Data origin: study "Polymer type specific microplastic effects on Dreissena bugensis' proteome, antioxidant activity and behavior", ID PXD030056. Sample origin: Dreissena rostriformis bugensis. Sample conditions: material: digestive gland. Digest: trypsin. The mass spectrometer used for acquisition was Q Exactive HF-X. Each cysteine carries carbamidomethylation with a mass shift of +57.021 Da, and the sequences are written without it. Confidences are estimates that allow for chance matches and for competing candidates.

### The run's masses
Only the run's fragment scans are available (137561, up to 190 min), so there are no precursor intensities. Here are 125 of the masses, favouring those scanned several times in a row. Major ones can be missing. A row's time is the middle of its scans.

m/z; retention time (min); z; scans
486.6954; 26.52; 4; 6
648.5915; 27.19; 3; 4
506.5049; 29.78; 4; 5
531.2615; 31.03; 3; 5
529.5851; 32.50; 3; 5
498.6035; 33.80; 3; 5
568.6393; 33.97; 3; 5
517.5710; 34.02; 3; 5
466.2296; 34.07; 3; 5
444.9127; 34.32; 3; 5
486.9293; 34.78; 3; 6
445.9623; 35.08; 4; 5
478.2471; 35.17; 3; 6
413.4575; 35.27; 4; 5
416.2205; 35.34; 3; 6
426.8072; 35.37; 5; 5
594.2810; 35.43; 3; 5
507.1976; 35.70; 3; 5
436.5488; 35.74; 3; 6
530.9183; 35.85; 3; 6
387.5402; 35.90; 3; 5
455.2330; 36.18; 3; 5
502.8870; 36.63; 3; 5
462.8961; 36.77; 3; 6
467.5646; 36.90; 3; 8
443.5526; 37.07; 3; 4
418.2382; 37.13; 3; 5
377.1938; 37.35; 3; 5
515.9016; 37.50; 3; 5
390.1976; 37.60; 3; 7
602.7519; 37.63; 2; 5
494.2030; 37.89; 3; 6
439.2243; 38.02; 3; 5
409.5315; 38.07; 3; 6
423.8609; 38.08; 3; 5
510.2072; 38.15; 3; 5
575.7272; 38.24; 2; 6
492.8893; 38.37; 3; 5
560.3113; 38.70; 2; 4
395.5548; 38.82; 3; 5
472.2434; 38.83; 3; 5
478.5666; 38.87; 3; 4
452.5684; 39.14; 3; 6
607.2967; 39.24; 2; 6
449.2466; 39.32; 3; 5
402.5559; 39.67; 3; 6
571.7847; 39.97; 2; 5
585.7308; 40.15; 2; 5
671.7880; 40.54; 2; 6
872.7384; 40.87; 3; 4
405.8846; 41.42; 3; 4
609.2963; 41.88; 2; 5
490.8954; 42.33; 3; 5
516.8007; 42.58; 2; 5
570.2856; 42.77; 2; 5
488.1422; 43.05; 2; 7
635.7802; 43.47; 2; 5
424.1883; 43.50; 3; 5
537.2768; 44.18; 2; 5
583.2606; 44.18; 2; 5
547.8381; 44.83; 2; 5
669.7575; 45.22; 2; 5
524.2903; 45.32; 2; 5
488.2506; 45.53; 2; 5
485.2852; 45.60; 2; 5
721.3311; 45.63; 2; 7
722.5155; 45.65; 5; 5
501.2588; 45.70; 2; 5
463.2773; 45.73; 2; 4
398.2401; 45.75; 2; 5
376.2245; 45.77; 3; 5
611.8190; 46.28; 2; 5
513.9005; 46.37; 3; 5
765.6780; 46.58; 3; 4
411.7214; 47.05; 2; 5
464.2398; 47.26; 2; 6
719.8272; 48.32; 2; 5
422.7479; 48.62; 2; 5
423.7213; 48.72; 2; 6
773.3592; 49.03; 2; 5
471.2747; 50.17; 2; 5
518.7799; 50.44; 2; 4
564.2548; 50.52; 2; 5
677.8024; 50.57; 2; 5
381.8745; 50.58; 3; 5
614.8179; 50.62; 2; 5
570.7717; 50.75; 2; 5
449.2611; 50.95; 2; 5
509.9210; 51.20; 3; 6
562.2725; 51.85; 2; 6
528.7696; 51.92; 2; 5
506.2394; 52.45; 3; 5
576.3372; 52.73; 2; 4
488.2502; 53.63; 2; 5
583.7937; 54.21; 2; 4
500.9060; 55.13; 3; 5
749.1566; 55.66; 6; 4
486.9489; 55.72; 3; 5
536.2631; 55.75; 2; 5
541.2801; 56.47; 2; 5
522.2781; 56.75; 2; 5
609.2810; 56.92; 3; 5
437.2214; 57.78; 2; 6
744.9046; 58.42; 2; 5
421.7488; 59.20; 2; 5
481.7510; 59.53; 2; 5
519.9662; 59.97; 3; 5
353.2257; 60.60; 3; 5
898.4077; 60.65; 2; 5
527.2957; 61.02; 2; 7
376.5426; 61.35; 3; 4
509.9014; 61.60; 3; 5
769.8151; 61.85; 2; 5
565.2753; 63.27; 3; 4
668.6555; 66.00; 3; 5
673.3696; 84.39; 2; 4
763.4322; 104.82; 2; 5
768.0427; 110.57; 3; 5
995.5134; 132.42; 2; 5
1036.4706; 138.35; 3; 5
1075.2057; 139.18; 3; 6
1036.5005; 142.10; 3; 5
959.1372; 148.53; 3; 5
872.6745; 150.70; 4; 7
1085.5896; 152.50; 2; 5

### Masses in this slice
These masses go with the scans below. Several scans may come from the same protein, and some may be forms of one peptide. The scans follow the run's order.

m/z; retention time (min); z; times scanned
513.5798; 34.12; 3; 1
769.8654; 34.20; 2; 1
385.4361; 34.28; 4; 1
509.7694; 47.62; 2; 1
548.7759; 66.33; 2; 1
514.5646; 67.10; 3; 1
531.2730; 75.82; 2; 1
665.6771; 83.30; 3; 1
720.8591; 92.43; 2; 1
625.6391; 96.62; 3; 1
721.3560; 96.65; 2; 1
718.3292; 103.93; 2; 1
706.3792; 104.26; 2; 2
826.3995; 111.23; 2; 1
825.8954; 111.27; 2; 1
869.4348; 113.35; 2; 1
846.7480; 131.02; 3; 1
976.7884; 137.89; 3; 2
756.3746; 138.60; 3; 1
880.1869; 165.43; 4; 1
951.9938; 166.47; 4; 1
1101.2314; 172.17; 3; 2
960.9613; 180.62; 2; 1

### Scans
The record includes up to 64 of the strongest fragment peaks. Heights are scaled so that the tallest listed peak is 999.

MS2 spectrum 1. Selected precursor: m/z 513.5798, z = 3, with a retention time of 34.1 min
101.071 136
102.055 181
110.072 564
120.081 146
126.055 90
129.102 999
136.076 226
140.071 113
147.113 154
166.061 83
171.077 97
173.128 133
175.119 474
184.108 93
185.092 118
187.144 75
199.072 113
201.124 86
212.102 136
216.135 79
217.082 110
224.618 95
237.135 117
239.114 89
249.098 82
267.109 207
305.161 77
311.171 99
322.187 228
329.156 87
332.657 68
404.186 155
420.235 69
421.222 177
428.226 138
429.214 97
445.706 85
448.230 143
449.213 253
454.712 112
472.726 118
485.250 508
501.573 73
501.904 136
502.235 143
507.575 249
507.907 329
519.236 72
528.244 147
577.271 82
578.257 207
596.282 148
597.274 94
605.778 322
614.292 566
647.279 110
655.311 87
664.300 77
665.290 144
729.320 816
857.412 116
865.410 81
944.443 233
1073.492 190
Likeliest peptide: QTVHESKDEYFR
Chance of being right: 0.99
Protein: EF-hand domain-containing protein 1 (DPMN_021680, A0A9D4NPK1, Dreissena polymorpha)
Marked peaks:
y5 729.320
y4 614.292
imm(H) 110.072
y3 485.250
y1 175.119
parent-NH3+++ 507.907
y9++ 605.778
b4-NH3 449.213
parent-H2O+++ 507.575
y7 944.443
y2 322.187
imm(Y) 136.076
b5-NH3 578.257
int. HE 267.109
y8 1073.492
imm(E) 102.055
y9+++ 404.186
y4-H2O 596.282
y8-H2O++ 528.244
imm(F) 120.081
b6-NH3 665.290
b4-H2O 448.230
a1 101.071
b2-H2O 212.102
int. TV-CO 173.128
y7++ 472.726
int. VH 237.135
y6 857.412
int. ES-H2O 199.072
b8-NH3++ 454.712
int. ES 217.082
b3-H2O 311.171
y6++ 429.214
b4-H2O++ 224.618
int. HE-CO 239.114
y10++ 655.311
int. TV 201.124
b5-H2O 577.271
int. HE-H2O 249.098
int. SK 216.135
y2-NH3 305.161
b6-H2O 664.300
b9-NH3++ 519.236
b6-H2O++ 332.657

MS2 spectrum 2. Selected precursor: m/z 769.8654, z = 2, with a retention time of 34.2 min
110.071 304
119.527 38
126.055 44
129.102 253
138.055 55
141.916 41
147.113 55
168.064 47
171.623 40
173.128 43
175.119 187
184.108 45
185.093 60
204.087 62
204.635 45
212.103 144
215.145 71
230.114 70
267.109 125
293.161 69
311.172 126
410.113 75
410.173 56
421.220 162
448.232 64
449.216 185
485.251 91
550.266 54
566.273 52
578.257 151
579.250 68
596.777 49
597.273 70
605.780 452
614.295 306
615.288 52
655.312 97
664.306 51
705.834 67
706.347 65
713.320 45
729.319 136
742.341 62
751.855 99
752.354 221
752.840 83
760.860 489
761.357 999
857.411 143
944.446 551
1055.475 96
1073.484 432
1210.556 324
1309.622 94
Same neutral mass as scan 1, at another charge and at about the same time. Recurring here: that scan's y3, y4, y5, y6, y7, y8, y9++ and y10++.
Likeliest peptide: QTVHESKDEYFR
Chance of being right: 0.99
Protein: EF-hand domain-containing protein 1 (DPMN_021680, A0A9D4NPK1, Dreissena polymorpha)
Marked peaks:
parent-NH3++ 761.357
y7 944.446
parent-H2O++ 760.860
y9++ 605.780
y8 1073.484
y9 1210.556
y4 614.295
imm(H) 110.071
y1 175.119
b4-NH3 449.216
b5-NH3 578.257
b2-H2O 212.103
y6 857.411
y5 729.319
b3-H2O 311.172
int. HE 267.109
y10++ 655.312
y8-H2O 1055.475
y10 1309.622
y3 485.251
y4-NH3 597.273
b2 230.114
y11++ 705.834
b4-H2O 448.232
b6-H2O 664.306
y9-H2O++ 596.777

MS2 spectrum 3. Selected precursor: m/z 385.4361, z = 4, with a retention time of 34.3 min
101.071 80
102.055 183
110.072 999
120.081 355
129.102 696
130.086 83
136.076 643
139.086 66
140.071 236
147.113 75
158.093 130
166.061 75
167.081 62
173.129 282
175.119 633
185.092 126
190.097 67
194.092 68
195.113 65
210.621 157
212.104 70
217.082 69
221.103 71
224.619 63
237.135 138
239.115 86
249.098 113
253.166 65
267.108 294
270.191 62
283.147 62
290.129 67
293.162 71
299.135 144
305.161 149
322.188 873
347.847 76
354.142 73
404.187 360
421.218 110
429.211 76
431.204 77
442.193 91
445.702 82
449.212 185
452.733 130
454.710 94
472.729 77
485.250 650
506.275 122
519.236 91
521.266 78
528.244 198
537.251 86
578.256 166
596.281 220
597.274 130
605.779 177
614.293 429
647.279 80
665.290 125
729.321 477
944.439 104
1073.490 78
Same neutral mass as scan 2, in a different charge state and at about the same time. The peaks in common include that scan's y1, y3, y4, y5, y7, y8 and y9++.
Likeliest peptide: QTVHESKDEYFR
Chance of being right: 0.99
Protein: EF-hand domain-containing protein 1 (DPMN_021680, A0A9D4NPK1, Dreissena polymorpha)
Marked peaks:
imm(H) 110.072
y2 322.188
y3 485.250
imm(Y) 136.076
y1 175.119
y5 729.321
y4 614.293
y9+++ 404.187
imm(F) 120.081
int. HE 267.108
y4-H2O 596.281
y8-H2O++ 528.244
b4-NH3 449.212
imm(E) 102.055
y9++ 605.779
b5-NH3 578.256
y2-NH3 305.161
y4-NH3++ 299.135
int. VH 237.135
y1-NH3 158.093
b6-NH3 665.290
int. HE-H2O 249.098
y7 944.439
b8-NH3++ 454.710
y8++ 537.251
int. HE-CO 239.115
a1 101.071
y8 1073.490
y7++ 472.729
y6++ 429.211
int. HES 354.142
b2-H2O 212.104
int. ES 217.082
b4-H2O++ 224.619

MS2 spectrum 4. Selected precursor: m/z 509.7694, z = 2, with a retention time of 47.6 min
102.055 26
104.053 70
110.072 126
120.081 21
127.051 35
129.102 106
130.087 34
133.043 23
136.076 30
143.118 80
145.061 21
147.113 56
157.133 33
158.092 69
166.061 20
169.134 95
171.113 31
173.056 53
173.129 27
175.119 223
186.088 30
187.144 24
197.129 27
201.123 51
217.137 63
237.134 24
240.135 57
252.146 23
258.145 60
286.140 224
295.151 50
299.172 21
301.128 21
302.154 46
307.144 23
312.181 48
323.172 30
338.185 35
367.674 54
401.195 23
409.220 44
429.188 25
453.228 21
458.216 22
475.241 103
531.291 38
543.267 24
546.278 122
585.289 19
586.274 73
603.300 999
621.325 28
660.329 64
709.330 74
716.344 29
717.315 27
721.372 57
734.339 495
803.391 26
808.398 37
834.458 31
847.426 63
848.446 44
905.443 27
Likeliest peptide: no reliable match

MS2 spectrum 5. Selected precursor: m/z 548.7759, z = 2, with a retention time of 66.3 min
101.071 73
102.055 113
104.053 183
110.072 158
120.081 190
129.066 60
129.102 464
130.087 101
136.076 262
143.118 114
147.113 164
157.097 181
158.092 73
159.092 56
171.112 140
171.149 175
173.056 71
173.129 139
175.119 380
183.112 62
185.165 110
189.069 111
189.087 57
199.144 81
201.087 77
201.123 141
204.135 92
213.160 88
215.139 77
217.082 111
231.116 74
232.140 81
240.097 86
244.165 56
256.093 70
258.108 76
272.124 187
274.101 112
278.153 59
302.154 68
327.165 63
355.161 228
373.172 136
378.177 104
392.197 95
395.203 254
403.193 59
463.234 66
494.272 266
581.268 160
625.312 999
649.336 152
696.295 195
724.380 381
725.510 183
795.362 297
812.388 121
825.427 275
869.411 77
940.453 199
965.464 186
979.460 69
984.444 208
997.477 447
Likeliest peptide: VGDTVMVYGR
Chance of being right: 0.99
Protein: EF-hand domain-containing protein 1 (DPMN_021680, A0A9D4NPK1, Dreissena polymorpha)
Marked peaks:
y5 625.312
a2 129.102
y9 997.477
y6 724.380
y1 175.119
y7 825.427
y4 494.272
imm(Y) 136.076
y3 395.203
b4-H2O 355.161
y8 940.453
b3 272.124
imm(M) 104.053
b2 157.097
int. TV 201.123
int. TV-CO 173.129
b4 373.172
int. GDT 274.101
int. DT 217.082
y3-NH3 378.177
y2 232.140
int. VM 231.116
y1-NH3 158.092
int. GD 173.056
int. GDT-H2O 256.093
y9-H2O 979.460
int. TV-H2O 183.112
int. DT-CO 189.087

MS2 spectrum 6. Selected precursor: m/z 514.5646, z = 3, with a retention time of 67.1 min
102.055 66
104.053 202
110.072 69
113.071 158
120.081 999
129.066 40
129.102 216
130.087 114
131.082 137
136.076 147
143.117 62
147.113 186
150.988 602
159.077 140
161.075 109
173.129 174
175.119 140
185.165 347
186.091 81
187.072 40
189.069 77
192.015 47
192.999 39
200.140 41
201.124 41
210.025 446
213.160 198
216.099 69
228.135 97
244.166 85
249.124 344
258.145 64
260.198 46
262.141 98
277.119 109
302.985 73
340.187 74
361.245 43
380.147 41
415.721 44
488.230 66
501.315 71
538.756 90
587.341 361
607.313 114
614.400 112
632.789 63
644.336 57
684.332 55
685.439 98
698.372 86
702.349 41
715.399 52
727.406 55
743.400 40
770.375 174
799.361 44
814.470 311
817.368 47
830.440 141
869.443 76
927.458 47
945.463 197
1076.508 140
Likeliest peptide: FEGMMDSVRPEDK as its M+1 isotope
Chance of being right: 0.99
Protein: EF-hand domain-containing protein 1 (DPMN_021680, A0A9D4NPK1, Dreissena polymorpha)
Marked peaks:
imm(F) 120.081
a2 249.124
y1-H2O 129.102
imm(M) 104.053
y8 945.463
y1 147.113
y7 830.440
y9 1076.508
y1-NH3 130.087
b2 277.119
y2 262.141
y9++ 538.756
imm(E) 102.055
y4 488.230
y11++ 632.789
y5 644.336
y8-H2O 927.458
y7++ 415.721
y6 743.400

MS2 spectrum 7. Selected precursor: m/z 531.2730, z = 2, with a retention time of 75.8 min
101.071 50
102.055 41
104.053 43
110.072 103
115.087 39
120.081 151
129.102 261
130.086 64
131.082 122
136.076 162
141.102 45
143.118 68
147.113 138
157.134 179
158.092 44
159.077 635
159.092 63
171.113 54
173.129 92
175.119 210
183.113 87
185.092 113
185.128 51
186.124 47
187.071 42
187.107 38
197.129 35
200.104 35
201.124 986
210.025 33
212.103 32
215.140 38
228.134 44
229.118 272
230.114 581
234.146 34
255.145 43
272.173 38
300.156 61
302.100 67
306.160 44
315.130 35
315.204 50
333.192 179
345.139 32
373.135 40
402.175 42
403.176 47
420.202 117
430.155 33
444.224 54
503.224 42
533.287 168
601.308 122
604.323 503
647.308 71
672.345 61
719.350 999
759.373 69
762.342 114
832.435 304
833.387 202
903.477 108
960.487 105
Likeliest peptide: TGAIDALNMR
Chance of being right: 0.99
Protein: EF-hand domain-containing protein 1 (DPMN_021680, A0A9D4NPK1, Dreissena polymorpha)
Marked peaks:
y6 719.350
int. ID-CO 201.124
b2 159.077
b3 230.114
y5 604.323
y7 832.435
int. ID 229.118
y1 175.119
int. AI-CO 157.134
y4 533.287
a2 131.082
y3 420.202
y8 903.477
y9 960.487
int. AID 300.156
int. AI 185.128
y3-NH3 403.176
y1-NH3 158.092
y2 306.160
int. LN 228.134
imm(M) 104.053
int. DA 187.071
b3-H2O 212.103

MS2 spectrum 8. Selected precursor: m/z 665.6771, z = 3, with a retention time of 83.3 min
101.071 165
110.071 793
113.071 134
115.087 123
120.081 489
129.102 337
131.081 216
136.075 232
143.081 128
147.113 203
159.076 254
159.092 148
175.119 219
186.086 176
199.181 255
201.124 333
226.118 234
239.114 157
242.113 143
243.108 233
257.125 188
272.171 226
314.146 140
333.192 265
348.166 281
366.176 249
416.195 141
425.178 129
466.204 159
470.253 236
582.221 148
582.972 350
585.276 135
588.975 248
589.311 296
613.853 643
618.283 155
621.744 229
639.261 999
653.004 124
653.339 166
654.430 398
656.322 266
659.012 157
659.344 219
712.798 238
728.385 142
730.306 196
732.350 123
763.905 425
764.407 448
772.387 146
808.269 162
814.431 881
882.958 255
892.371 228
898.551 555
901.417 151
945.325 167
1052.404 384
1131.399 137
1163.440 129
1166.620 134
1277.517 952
Likeliest peptide: EVHTANDGRDPFPVLIGR as its M+2 isotope
Chance of being right: 0.90
Protein: EF-hand domain-containing protein 1 (DPMN_021680, A0A9D4NPK1, Dreissena polymorpha)
Marked peaks:
y15++ 814.431
imm(H) 110.071
y11++ 613.853
y8 898.551
imm(F) 120.081
y14++ M+1 764.407
y14++ 763.905
y6 654.430
a2 201.124
y16+++ M+1 589.311
b3-H2O 348.166
y16++ 882.958
b3 366.176
y16+++ 588.975
y1 175.119
parent-NH3+++ 659.344
parent-H2O+++ 659.012
y13++ 728.385

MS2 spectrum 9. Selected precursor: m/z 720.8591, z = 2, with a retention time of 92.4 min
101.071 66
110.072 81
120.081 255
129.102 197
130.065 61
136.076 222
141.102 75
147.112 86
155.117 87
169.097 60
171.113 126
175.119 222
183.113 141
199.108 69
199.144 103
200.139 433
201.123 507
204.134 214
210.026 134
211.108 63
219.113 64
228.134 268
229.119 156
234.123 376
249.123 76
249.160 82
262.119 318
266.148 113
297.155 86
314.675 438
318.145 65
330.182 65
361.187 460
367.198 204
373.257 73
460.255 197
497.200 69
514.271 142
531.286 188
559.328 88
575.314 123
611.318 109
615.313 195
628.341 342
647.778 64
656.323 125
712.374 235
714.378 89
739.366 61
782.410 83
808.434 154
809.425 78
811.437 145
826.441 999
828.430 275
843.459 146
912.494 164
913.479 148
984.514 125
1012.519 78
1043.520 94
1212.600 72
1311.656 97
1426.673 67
Likeliest peptide: DLNNGVNVTFYGK
Chance of being right: 0.99
Protein: EF-hand domain-containing protein 1 (DPMN_021680, A0A9D4NPK1, Dreissena polymorpha)
Marked peaks:
a2 201.123
y7 828.430
imm(F) 120.081
imm(Y) 136.076
y2 204.134
y3 367.198
y1-H2O 129.102
y5 615.313
b2 229.119
y4 514.271
y9 984.514
y6 714.378
y1 147.112
y11 1212.600
b5-NH3 497.200
b2-H2O 211.108

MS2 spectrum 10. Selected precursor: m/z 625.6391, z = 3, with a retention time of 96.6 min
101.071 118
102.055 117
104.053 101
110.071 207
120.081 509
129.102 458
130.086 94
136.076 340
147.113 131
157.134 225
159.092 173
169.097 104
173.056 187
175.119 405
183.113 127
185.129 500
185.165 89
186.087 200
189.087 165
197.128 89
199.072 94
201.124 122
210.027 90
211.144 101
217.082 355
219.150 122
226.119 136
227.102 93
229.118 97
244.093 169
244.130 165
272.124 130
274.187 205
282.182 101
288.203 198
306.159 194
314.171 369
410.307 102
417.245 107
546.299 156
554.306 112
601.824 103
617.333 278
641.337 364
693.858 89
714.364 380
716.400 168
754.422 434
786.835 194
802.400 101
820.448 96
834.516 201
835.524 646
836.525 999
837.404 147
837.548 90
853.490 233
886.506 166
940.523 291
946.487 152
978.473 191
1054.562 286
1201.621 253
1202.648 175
Likeliest peptide: DGVSEGQFNSVLSHELR as its M+1 isotope
Chance of being right: 0.99
Protein: Protein argonaute-1 (DPMN_183022, A0A9D4DGU5, Dreissena polymorpha)
Marked peaks:
imm(F) 120.081
y6 754.422
y1 175.119
y5 641.337
y8 940.523
y9 1054.562
y10 1201.621
y7 853.490
imm(H) 110.071
y2 288.203
b2 173.056
a3 244.130
b3 272.124
imm(Q) 101.071
imm(E) 102.055
y4 554.306
y3 417.245
y12++ 693.858

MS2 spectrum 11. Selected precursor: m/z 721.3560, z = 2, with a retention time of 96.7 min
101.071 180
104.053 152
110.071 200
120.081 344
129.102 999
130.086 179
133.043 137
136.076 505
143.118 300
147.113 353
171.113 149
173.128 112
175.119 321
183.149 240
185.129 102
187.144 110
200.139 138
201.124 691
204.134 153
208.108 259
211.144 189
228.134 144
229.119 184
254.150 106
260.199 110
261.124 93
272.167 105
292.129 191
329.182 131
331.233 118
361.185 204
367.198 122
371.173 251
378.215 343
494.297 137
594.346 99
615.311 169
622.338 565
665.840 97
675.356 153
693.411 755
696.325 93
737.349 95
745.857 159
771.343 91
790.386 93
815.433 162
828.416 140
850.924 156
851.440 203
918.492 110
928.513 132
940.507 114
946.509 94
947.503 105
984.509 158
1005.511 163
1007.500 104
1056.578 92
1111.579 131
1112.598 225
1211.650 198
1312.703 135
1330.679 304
Compared with scan 9, this peptide measures about 0.99 Da heavier. Recurring here: that scan's b2, y1, y2, y3, y5, y7 and y9.
Likeliest peptide: DLNN[Deamidated]GVNVTFYGK
Chance of being right: 0.60
Not ruled out: DLNNGVNVTFYGK as its M+1 isotope, probability 0.15; DLN[Deamidated]NGVNVTFYGK, probability 0.10; none of these, probability 0.15
The extra dalton could be deamidation or an isotope peak.
Protein: EF-hand domain-containing protein 1 (DPMN_021680, A0A9D4NPK1, Dreissena polymorpha)
Marked peaks under the best match:
y1-H2O 129.102
a2 201.124
imm(Y) 136.076
y1 147.113
imm(F) 120.081
b2 229.119
y1-NH3 130.086
y5 615.311
y9 984.509
y2 204.134
y7 828.416
y3 367.198

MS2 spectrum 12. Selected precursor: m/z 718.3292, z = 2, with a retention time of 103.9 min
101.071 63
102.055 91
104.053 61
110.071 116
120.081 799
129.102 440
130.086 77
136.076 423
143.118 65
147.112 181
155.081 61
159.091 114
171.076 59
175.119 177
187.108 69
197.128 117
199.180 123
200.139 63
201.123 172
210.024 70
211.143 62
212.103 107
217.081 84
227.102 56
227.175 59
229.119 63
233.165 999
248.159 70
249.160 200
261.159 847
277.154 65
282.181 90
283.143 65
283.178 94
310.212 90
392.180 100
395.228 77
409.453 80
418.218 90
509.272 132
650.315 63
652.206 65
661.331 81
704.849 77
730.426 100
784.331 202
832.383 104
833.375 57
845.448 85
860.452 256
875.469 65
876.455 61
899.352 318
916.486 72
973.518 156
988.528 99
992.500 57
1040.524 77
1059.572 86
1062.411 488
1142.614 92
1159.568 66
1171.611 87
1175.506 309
Likeliest peptide: FLIYDCDNFTK
Chance of being right: 0.99
Protein: EF-hand domain-containing protein 1 (DPMN_021680, A0A9D4NPK1, Dreissena polymorpha)
Marked peaks:
a2 233.165
b2 261.159
imm(F) 120.081
y8 1062.411
y1-H2O 129.102
imm(Y) 136.076
y7 899.352
y9 1175.506
y6 784.331
int. IY-CO 249.160
y1 147.112
y4 509.272
int. LI-CO 199.180
int. IYD 392.180
y1-NH3 130.086
y3 395.228
y2 248.159
int. IY 277.154
int. LI 227.175

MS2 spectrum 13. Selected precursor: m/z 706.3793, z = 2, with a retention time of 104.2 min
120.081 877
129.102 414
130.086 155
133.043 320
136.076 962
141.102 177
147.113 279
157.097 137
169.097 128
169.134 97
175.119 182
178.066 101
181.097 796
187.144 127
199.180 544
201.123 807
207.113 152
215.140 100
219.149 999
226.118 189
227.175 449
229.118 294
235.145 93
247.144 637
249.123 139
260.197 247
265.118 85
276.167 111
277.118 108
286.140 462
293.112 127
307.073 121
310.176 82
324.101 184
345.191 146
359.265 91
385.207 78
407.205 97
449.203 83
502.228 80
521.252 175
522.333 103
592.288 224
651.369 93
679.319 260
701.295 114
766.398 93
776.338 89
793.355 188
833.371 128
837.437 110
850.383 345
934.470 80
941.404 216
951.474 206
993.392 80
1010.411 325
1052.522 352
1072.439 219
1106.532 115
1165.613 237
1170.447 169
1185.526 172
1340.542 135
Likeliest peptide: FVITNADEYVLK
Chance of being right: 0.99
Protein: EF-hand domain-containing protein 1 (DPMN_021680, A0A9D4NPK1, Dreissena polymorpha)
Marked peaks:
a2 219.149
imm(Y) 136.076
imm(F) 120.081
b2 247.144
y1-H2O 129.102
y9 1052.522
y1 147.113
y2 260.197
y10 1165.613
y8 951.474
y1-NH3 130.086
y7 837.437
y4 522.333
y6 766.398
y5 651.369
y3 359.265
Likely interfering peptide: DLGVEYVGLCCGNSANMTR/3 at m/z 705.97, with y1 175.119, b2 229.118, y2 276.167, b3 286.140, b4 385.207, y3 407.205, y4 521.252, y5 592.288, y6 679.319, y8 850.383, y9 1010.411, y10 1170.447, y12 1340.542

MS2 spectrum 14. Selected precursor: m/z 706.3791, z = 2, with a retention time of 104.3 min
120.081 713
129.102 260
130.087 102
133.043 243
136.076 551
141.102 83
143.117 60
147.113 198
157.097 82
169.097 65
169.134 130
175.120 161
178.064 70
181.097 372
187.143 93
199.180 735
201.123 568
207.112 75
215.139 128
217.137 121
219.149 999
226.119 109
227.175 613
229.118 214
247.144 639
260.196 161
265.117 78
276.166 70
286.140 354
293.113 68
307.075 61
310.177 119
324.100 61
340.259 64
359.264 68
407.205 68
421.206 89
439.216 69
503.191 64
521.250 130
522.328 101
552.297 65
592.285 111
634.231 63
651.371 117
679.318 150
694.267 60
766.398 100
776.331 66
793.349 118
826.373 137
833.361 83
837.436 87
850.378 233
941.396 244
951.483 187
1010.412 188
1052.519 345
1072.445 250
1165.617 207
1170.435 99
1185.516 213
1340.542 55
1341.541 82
The same precursor as scan 13 and at about the same time. The peaks in common include that scan's y3, y4, y5, y6, y7, y8, y9 and y10.
Likeliest peptide: FVITNADEYVLK
Chance of being right: 0.99
Protein: EF-hand domain-containing protein 1 (DPMN_021680, A0A9D4NPK1, Dreissena polymorpha)
Marked peaks:
a2 219.149
imm(F) 120.081
b2 247.144
imm(Y) 136.076
y9 1052.519
y1-H2O 129.102
y10 1165.617
y1 147.113
y8 951.483
y2 260.196
y5 651.371
y1-NH3 130.087
y4 522.328
y6 766.398
y7 837.436
y3 359.264
Likely interfering peptide: DLGVEYVGLCCGNSANMTR/3 at m/z 705.97, with y1 175.120, b2 229.118, y2 276.166, b3 286.140, y3 407.205, y4 521.250, y5 592.285, y6 679.318, y8 850.378, y9 1010.412, y12 1340.542

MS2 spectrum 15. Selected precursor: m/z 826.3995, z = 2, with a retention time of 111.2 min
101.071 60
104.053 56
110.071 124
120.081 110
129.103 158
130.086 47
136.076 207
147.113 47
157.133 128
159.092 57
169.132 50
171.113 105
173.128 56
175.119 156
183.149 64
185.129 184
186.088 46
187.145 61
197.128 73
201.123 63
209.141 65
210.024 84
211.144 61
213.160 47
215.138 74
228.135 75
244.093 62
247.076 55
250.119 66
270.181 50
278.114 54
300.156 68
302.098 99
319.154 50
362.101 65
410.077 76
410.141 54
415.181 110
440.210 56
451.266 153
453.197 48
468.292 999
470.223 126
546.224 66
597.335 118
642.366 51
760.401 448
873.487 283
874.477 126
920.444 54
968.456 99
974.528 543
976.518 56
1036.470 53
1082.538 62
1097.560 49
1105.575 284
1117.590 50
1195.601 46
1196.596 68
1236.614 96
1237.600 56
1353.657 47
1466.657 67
Likeliest peptide: LADDMMTIYEPPVR as its M+1 isotope
Chance of being right: 0.99
Protein: EF-hand domain-containing protein 1 (DPMN_021680, A0A9D4NPK1, Dreissena polymorpha)
Marked peaks:
y4 468.292
y8 974.528
y6 760.401
y9 1105.575
y7 873.487
imm(Y) 136.076
b2 185.129
y1 175.119
y4-NH3 451.266
a2 157.133
y5 597.335
b4 415.181
int. ADD 302.098
y10 1236.614
int. TI 215.138
int. PV 197.128
b3 300.156
y12 1466.657
b5 546.224
int. DDM 362.101
int. TI-CO 187.145
imm(M) 104.053
int. DM 247.076
int. PV-CO 169.132

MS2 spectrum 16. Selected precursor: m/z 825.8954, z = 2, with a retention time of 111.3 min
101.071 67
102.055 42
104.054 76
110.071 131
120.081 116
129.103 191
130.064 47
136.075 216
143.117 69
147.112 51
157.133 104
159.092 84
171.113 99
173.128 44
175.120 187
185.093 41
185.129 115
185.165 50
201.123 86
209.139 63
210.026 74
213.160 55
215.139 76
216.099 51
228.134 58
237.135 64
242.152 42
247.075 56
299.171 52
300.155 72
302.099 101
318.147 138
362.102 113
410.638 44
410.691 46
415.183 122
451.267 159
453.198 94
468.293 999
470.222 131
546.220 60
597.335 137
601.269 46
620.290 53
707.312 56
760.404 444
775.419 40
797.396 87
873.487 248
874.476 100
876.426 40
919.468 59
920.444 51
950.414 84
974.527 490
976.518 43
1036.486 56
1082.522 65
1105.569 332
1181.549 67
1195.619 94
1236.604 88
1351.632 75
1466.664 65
Likeliest peptide: LADDMMTIYEPPVR
Chance of being right: 0.99
Protein: EF-hand domain-containing protein 1 (DPMN_021680, A0A9D4NPK1, Dreissena polymorpha)
Marked peaks:
y4 468.293
y8 974.527
y6 760.404
y9 1105.569
y7 873.487
imm(Y) 136.075
y1 175.120
y4-NH3 451.267
y5 597.335
b4 415.183
b2 185.129
int. DDM 362.102
a2 157.133
int. ADD 302.099
y10 1236.604
int. TI 215.139
imm(M) 104.054
y11 1351.632
b3 300.155
y12 1466.664
b5 546.220
int. DM 247.075
imm(E) 102.055

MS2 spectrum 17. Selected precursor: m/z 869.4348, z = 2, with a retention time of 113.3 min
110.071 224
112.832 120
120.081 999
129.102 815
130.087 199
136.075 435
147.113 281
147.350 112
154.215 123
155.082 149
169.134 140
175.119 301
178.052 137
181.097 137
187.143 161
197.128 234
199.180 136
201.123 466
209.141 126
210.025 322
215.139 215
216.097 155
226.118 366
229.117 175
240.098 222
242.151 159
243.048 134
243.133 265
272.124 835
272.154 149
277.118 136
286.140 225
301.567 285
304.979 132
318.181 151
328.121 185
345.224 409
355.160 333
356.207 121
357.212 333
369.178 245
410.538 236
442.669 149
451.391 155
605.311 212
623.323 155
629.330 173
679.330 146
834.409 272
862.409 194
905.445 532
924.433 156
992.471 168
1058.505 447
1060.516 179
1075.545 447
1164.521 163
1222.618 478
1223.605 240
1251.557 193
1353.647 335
Likeliest peptide: VGDIMFGLATQCVQAK
Chance of being right: 0.99
Protein: Protein argonaute-1 (DPMN_183022, A0A9D4DGU5, Dreissena polymorpha)
Marked peaks:
imm(F) 120.081
b3 272.124
a2 129.102
y8 905.445
y11 1222.618
y2-NH3 201.123
y10 1075.545
y10-NH3 1058.505
y12 1353.647
y1 147.113
y7 834.409
int. GDI 286.140
y5 605.311
y1-NH3 130.087
int. GLA 242.151
int. FGL 318.181

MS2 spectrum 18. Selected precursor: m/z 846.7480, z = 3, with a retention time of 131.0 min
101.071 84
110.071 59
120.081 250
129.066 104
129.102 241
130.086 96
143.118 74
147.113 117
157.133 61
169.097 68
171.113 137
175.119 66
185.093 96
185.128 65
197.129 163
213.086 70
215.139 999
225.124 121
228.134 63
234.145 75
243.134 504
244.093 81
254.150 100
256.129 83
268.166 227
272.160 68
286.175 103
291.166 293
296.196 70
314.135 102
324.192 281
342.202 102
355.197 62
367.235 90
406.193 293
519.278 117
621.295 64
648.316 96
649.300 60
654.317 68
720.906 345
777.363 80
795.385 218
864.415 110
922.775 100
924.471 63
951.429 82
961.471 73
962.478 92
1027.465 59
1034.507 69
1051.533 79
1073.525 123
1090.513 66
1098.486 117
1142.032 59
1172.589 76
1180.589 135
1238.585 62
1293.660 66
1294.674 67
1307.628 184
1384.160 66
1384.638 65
Likeliest peptide: DRYNVDTSFPAVVMELSSHEIK as its M+1 isotope
Chance of being right: 0.90
Protein: EF-hand domain-containing protein 1 (DPMN_021680, A0A9D4NPK1, Dreissena polymorpha)
Marked peaks:
imm(F) 120.081
y1-H2O 129.102
y9 1073.525
y1 147.113
b9 1098.486
b5 648.316
y1-NH3 130.086
b8 951.429
y10 1172.589
y8-H2O 924.471
imm(H) 110.071

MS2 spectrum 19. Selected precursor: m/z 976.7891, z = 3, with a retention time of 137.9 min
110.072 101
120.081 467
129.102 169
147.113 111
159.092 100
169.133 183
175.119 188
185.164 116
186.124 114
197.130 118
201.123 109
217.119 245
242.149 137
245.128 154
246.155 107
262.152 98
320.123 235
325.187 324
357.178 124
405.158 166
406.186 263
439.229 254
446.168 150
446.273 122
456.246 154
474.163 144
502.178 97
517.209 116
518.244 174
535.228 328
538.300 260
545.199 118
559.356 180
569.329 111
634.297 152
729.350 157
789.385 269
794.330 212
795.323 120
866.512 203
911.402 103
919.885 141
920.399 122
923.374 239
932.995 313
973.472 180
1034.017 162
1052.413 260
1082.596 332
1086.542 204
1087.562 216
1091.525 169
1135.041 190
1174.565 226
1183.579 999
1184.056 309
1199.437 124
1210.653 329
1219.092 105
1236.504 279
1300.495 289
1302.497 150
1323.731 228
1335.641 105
Likeliest peptide: DGFGDAPSDDSPDESLLQSEHAVLALSR
Chance of being right: 0.99
Protein: Inosine/uridine-preferring nucleoside hydrolase domain-containing protein (DPMN_149908, A0A9D4J555, Dreissena polymorpha)
Marked peaks:
y22++ 1183.579
imm(F) 120.081
y10 1082.596
y11 1210.653
y17++ 932.995
b3 320.123
y12 1323.731
y22-H2O++ 1174.565
y8 866.512
y21++ 1135.041
y1 175.119
y5 559.356
y20++ 1091.525
y19++ 1034.017
y2-NH3 245.128
b5-H2O 474.163
y4 446.273
b6-H2O 545.199
y23++ 1219.092
imm(H) 110.072
y2 262.152
int. PSDDS 502.178

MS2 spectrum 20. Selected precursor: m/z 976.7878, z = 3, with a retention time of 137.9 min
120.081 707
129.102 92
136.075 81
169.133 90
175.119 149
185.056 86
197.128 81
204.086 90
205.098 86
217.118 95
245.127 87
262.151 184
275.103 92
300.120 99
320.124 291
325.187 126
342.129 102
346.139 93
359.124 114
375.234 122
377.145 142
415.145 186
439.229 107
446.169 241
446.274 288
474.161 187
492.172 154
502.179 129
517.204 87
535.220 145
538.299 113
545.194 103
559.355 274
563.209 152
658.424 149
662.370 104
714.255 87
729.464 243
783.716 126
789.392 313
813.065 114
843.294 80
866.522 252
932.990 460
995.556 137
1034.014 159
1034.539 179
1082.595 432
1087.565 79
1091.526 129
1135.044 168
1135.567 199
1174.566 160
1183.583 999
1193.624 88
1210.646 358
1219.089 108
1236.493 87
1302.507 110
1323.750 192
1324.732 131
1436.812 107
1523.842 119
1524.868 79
Same precursor as scan 19 and at about the same time. The peaks in common include scan 19's y11, y12, y17++, y19++, y20++, y21++, y22++ and y23++.
Likeliest peptide: DGFGDAPSDDSPDESLLQSEHAVLALSR
Chance of being right: 0.99
Protein: Inosine/uridine-preferring nucleoside hydrolase domain-containing protein (DPMN_149908, A0A9D4J555, Dreissena polymorpha)
Marked peaks:
y22++ 1183.583
imm(F) 120.081
y17++ 932.990
y10 1082.595
y11 1210.646
b3 320.124
y4 446.274
y5 559.355
y8 866.522
y7 729.464
y12 1323.750
b5-H2O 474.161
int. PSDD 415.145
y2 262.151
y21++ 1135.044
y22-H2O++ 1174.566
y19++ 1034.014
b5 492.172
b6 563.209
y6 658.424
y1 175.119
b4 377.145
y9 995.556
int. PSDDS 502.179
y20++ 1091.526
y3 375.234
y14 1523.842
y23++ 1219.089
y13 1436.812
y12++ 662.370
b6-H2O 545.194
int. PDE 342.129
int. PSD 300.120
y11-NH3 1193.624
y2-NH3 245.127
int. GF 205.098

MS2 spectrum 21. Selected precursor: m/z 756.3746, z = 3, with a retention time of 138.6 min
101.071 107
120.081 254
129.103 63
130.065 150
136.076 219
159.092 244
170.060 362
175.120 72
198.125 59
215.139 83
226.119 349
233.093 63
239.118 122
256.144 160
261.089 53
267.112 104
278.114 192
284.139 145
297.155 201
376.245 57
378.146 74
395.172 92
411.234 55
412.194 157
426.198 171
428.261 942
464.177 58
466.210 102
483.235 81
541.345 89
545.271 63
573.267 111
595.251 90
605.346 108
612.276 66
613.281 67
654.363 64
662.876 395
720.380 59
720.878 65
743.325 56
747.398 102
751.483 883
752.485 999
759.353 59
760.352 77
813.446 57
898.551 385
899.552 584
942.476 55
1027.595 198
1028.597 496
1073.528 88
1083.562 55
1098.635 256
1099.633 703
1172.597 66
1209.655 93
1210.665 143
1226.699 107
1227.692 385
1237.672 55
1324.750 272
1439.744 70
Likeliest peptide: YNVDTSFPAVVMELSSHEIK as its M+1 isotope
Chance of being right: 0.85
Not ruled out: none of these, probability 0.15
Protein: EF-hand domain-containing protein 1 (DPMN_021680, A0A9D4NPK1, Dreissena polymorpha)
Marked peaks:
imm(F) 120.081
imm(Y) 136.076
b2 278.114
y9 1073.528
y13 1439.744
y10 1172.597
y13++ M+1 720.878
y1-H2O 129.103
y13++ 720.380
y7 813.446
b2-NH3 261.089

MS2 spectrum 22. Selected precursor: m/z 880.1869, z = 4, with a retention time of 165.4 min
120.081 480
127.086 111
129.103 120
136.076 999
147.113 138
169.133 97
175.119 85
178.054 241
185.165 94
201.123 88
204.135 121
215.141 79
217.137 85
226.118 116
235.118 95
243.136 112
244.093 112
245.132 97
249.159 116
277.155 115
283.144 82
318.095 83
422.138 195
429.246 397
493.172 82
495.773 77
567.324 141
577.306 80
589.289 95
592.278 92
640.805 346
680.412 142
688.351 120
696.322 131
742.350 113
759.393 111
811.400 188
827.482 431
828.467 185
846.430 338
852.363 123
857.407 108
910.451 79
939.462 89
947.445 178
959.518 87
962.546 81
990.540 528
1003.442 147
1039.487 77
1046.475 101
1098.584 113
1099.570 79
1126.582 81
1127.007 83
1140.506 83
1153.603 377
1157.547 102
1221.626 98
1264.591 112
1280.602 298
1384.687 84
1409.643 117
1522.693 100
Likeliest peptide: VRPVDIFYYLEDDSIAVIEPHVENSGMPQGK
Chance of being right: 0.90
Protein: EF-hand domain-containing protein 1 (DPMN_021680, A0A9D4NPK1, Dreissena polymorpha)
Marked peaks:
imm(Y) 136.076
b8 990.540
b2-NH3++ 120.081
b7 827.482
y4 429.246
b9 1153.603
y12++ 640.805
y12 1280.602
y15++ 811.400
b6 680.412
b5 567.324
y1 147.113
y13-H2O++ 696.322
y2 204.135
y1-H2O 129.103
y13 1409.643
int. PQ 226.118
int. YL-CO 249.159
int. YL 277.155
int. LE 243.136
y23++ 1264.591
int. EN 244.093
int. PH 235.118
y11++ 592.278
int. SI 201.123
int. DDS 318.095
a8 962.546
b9++ 577.306
b8++ 495.773

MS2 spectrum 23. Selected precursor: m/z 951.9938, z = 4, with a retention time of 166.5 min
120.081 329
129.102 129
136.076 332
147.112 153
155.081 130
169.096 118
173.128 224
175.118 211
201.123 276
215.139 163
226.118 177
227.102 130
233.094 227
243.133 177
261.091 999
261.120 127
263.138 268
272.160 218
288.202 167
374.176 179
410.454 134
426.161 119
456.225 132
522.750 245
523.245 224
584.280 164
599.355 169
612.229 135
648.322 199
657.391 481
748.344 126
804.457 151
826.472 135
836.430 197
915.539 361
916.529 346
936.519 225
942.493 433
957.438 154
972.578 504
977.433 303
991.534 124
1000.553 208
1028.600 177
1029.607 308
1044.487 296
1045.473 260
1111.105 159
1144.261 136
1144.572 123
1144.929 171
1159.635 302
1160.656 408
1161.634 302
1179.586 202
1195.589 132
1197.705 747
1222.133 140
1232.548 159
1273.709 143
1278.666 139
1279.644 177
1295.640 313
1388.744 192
Likeliest peptide: MEIPPFNQFGSLEDSLQSCLSLIPQPPKKDFIK as its M+1 isotope
Chance of being right: 0.85
Not ruled out: none of these, probability 0.15
Protein: EF-hand domain-containing protein 1 (DPMN_021680, A0A9D4NPK1, Dreissena polymorpha)
Marked peaks:
b2 261.091
y10 1197.705
y8 972.578
imm(F) 120.081
a2 233.094
b3 374.176
y10++ 599.355
int. PPFNQ 584.280
b8 957.438
y1 147.112
y21++ 1222.133
y22++ 1278.666
y30+++ 1144.261
int. PPFN 456.225
y1-H2O 129.102
y17-NH3++ 991.534

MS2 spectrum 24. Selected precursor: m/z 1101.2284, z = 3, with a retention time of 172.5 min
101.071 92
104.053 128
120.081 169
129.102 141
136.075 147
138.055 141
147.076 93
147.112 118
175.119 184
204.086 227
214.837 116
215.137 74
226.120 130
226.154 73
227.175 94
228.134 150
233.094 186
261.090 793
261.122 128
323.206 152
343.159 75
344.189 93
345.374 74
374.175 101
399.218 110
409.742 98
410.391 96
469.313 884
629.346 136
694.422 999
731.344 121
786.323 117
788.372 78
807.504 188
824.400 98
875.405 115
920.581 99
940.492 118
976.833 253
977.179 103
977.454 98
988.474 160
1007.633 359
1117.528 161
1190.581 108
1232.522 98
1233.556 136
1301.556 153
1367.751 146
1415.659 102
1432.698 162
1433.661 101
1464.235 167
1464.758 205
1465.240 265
Likeliest peptide: MEIPPFNQFGSLEDSLQSCLSLIPQPPKK as its M+1 isotope
Chance of being right: 0.85
Not ruled out: none of these, probability 0.15
Protein: EF-hand domain-containing protein 1 (DPMN_021680, A0A9D4NPK1, Dreissena polymorpha)
Marked peaks:
y6 694.422
y4 469.313
b2 261.090
y9 1007.633
y7 807.504
a2 233.094
imm(F) 120.081
y26++ 1464.235
int. PPK 323.206
y12 1367.751
y1-H2O 129.102
imm(M) 104.053
int. PPFNQF 731.344
y1 147.112
b3 374.175
y8 920.581
int. LI 227.175
imm(Q) 101.071
int. PK 226.154

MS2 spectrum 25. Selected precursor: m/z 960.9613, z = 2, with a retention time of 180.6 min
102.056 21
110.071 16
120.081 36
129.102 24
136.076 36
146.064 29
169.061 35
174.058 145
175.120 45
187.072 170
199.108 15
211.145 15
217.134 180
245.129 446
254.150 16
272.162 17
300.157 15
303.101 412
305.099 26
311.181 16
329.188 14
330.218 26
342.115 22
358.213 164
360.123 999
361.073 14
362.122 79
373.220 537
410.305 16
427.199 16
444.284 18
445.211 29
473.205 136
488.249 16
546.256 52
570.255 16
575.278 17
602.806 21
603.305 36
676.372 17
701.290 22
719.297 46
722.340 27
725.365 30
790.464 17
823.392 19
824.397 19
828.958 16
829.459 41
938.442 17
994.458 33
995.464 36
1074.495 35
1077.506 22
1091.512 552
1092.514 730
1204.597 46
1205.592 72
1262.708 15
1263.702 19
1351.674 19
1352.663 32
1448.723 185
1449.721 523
Likeliest peptide: [Acetyl]-MEGLPFLPGNTFSDPTR
Chance of being right: 0.99
Protein: EF-hand domain-containing protein 1 (DPMN_021680, A0A9D4NPK1, Dreissena polymorpha)
Marked peaks:
b3 360.123
y10 M+1 1092.514
y10 1091.512
y3 373.220
int. PF 245.129
b2 303.101
y13 1448.723
int. PF-CO 217.134
int. EG 187.072
int. LPF 358.213
b1 174.058
b4 473.205
y10++ 546.256
y11 1204.597
y1 175.120
imm(F) 120.081
y9 M+1 995.464
y10-NH3 1074.495
int. EG-H2O 169.061
y9 994.458
a1 146.064
a4 445.211
y6 722.340
b3-H2O 342.115
y11++ 602.806
imm(E) 102.056
y7 M+1 824.397
y7 823.392
y12 1351.674
y5 575.278
b5 570.255
y4 488.249
int. LP 211.145
int. PT 199.108
int. EGL 300.157

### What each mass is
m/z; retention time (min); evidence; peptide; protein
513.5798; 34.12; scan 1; QTVHESKDEYFR; EF-hand domain-containing protein 1 (A0A9D4NPK1)
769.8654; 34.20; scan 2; QTVHESKDEYFR; EF-hand domain-containing protein 1 (A0A9D4NPK1)
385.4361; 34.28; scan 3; QTVHESKDEYFR; EF-hand domain-containing protein 1 (A0A9D4NPK1)
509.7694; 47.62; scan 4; no label; -
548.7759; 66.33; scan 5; VGDTVMVYGR; EF-hand domain-containing protein 1 (A0A9D4NPK1)
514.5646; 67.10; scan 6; FEGMMDSVRPEDK as its M+1 isotope; EF-hand domain-containing protein 1 (A0A9D4NPK1)
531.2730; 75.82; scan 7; TGAIDALNMR; EF-hand domain-containing protein 1 (A0A9D4NPK1)
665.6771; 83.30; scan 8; EVHTANDGRDPFPVLIGR as its M+2 isotope; EF-hand domain-containing protein 1 (A0A9D4NPK1)
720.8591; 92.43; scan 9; DLNNGVNVTFYGK; EF-hand domain-containing protein 1 (A0A9D4NPK1)
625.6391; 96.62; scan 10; DGVSEGQFNSVLSHELR as its M+1 isotope; Protein argonaute-1 (A0A9D4DGU5)
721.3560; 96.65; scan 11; DLNN[Deamidated]GVNVTFYGK (uncertain); EF-hand domain-containing protein 1 (A0A9D4NPK1)
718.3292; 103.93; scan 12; FLIYDCDNFTK; EF-hand domain-containing protein 1 (A0A9D4NPK1)
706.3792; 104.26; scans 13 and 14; FVITNADEYVLK; EF-hand domain-containing protein 1 (A0A9D4NPK1)
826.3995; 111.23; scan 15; LADDMMTIYEPPVR as its M+1 isotope; EF-hand domain-containing protein 1 (A0A9D4NPK1)
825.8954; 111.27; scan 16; LADDMMTIYEPPVR; EF-hand domain-containing protein 1 (A0A9D4NPK1)
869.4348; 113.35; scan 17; VGDIMFGLATQCVQAK; Protein argonaute-1 (A0A9D4DGU5)
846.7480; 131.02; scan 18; DRYNVDTSFPAVVMELSSHEIK as its M+1 isotope; EF-hand domain-containing protein 1 (A0A9D4NPK1)
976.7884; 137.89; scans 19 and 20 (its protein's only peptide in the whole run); DGFGDAPSDDSPDESLLQSEHAVLALSR; Inosine/uridine-preferring nucleoside hydrolase domain-containing protein (A0A9D4J555) (rests on one peptide)
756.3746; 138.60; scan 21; YNVDTSFPAVVMELSSHEIK as its M+1 isotope; EF-hand domain-containing protein 1 (A0A9D4NPK1)
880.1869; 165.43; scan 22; VRPVDIFYYLEDDSIAVIEPHVENSGMPQGK; EF-hand domain-containing protein 1 (A0A9D4NPK1)
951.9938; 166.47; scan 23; MEIPPFNQFGSLEDSLQSCLSLIPQPPKKDFIK as its M+1 isotope; EF-hand domain-containing protein 1 (A0A9D4NPK1)
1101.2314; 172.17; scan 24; MEIPPFNQFGSLEDSLQSCLSLIPQPPKK as its M+1 isotope; EF-hand domain-containing protein 1 (A0A9D4NPK1)
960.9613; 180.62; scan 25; [Acetyl]-MEGLPFLPGNTFSDPTR; EF-hand domain-containing protein 1 (A0A9D4NPK1)

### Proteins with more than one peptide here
- Scans 1, 2, 3, 5, 6, 7, 8, 9, 11, 12, 13, 14, 15, 16, 18, 21, 22, 23, 24 and 25: 15 peptides of EF-hand domain-containing protein 1 (DPMN_021680, A0A9D4NPK1, Dreissena polymorpha). These scans cover residues 1-17, 100-142, 162-174, 274-291, 297-318, 328-337, 339-349, 376-408, 419-431, 441-454, 500-511 and 590-599 of its 641 residues.
- Scans 10 and 17: 2 peptides of Protein argonaute-1 (DPMN_183022, A0A9D4DGU5, Dreissena polymorpha). These scans cover residues 583-598 and 717-733 of its 943 residues.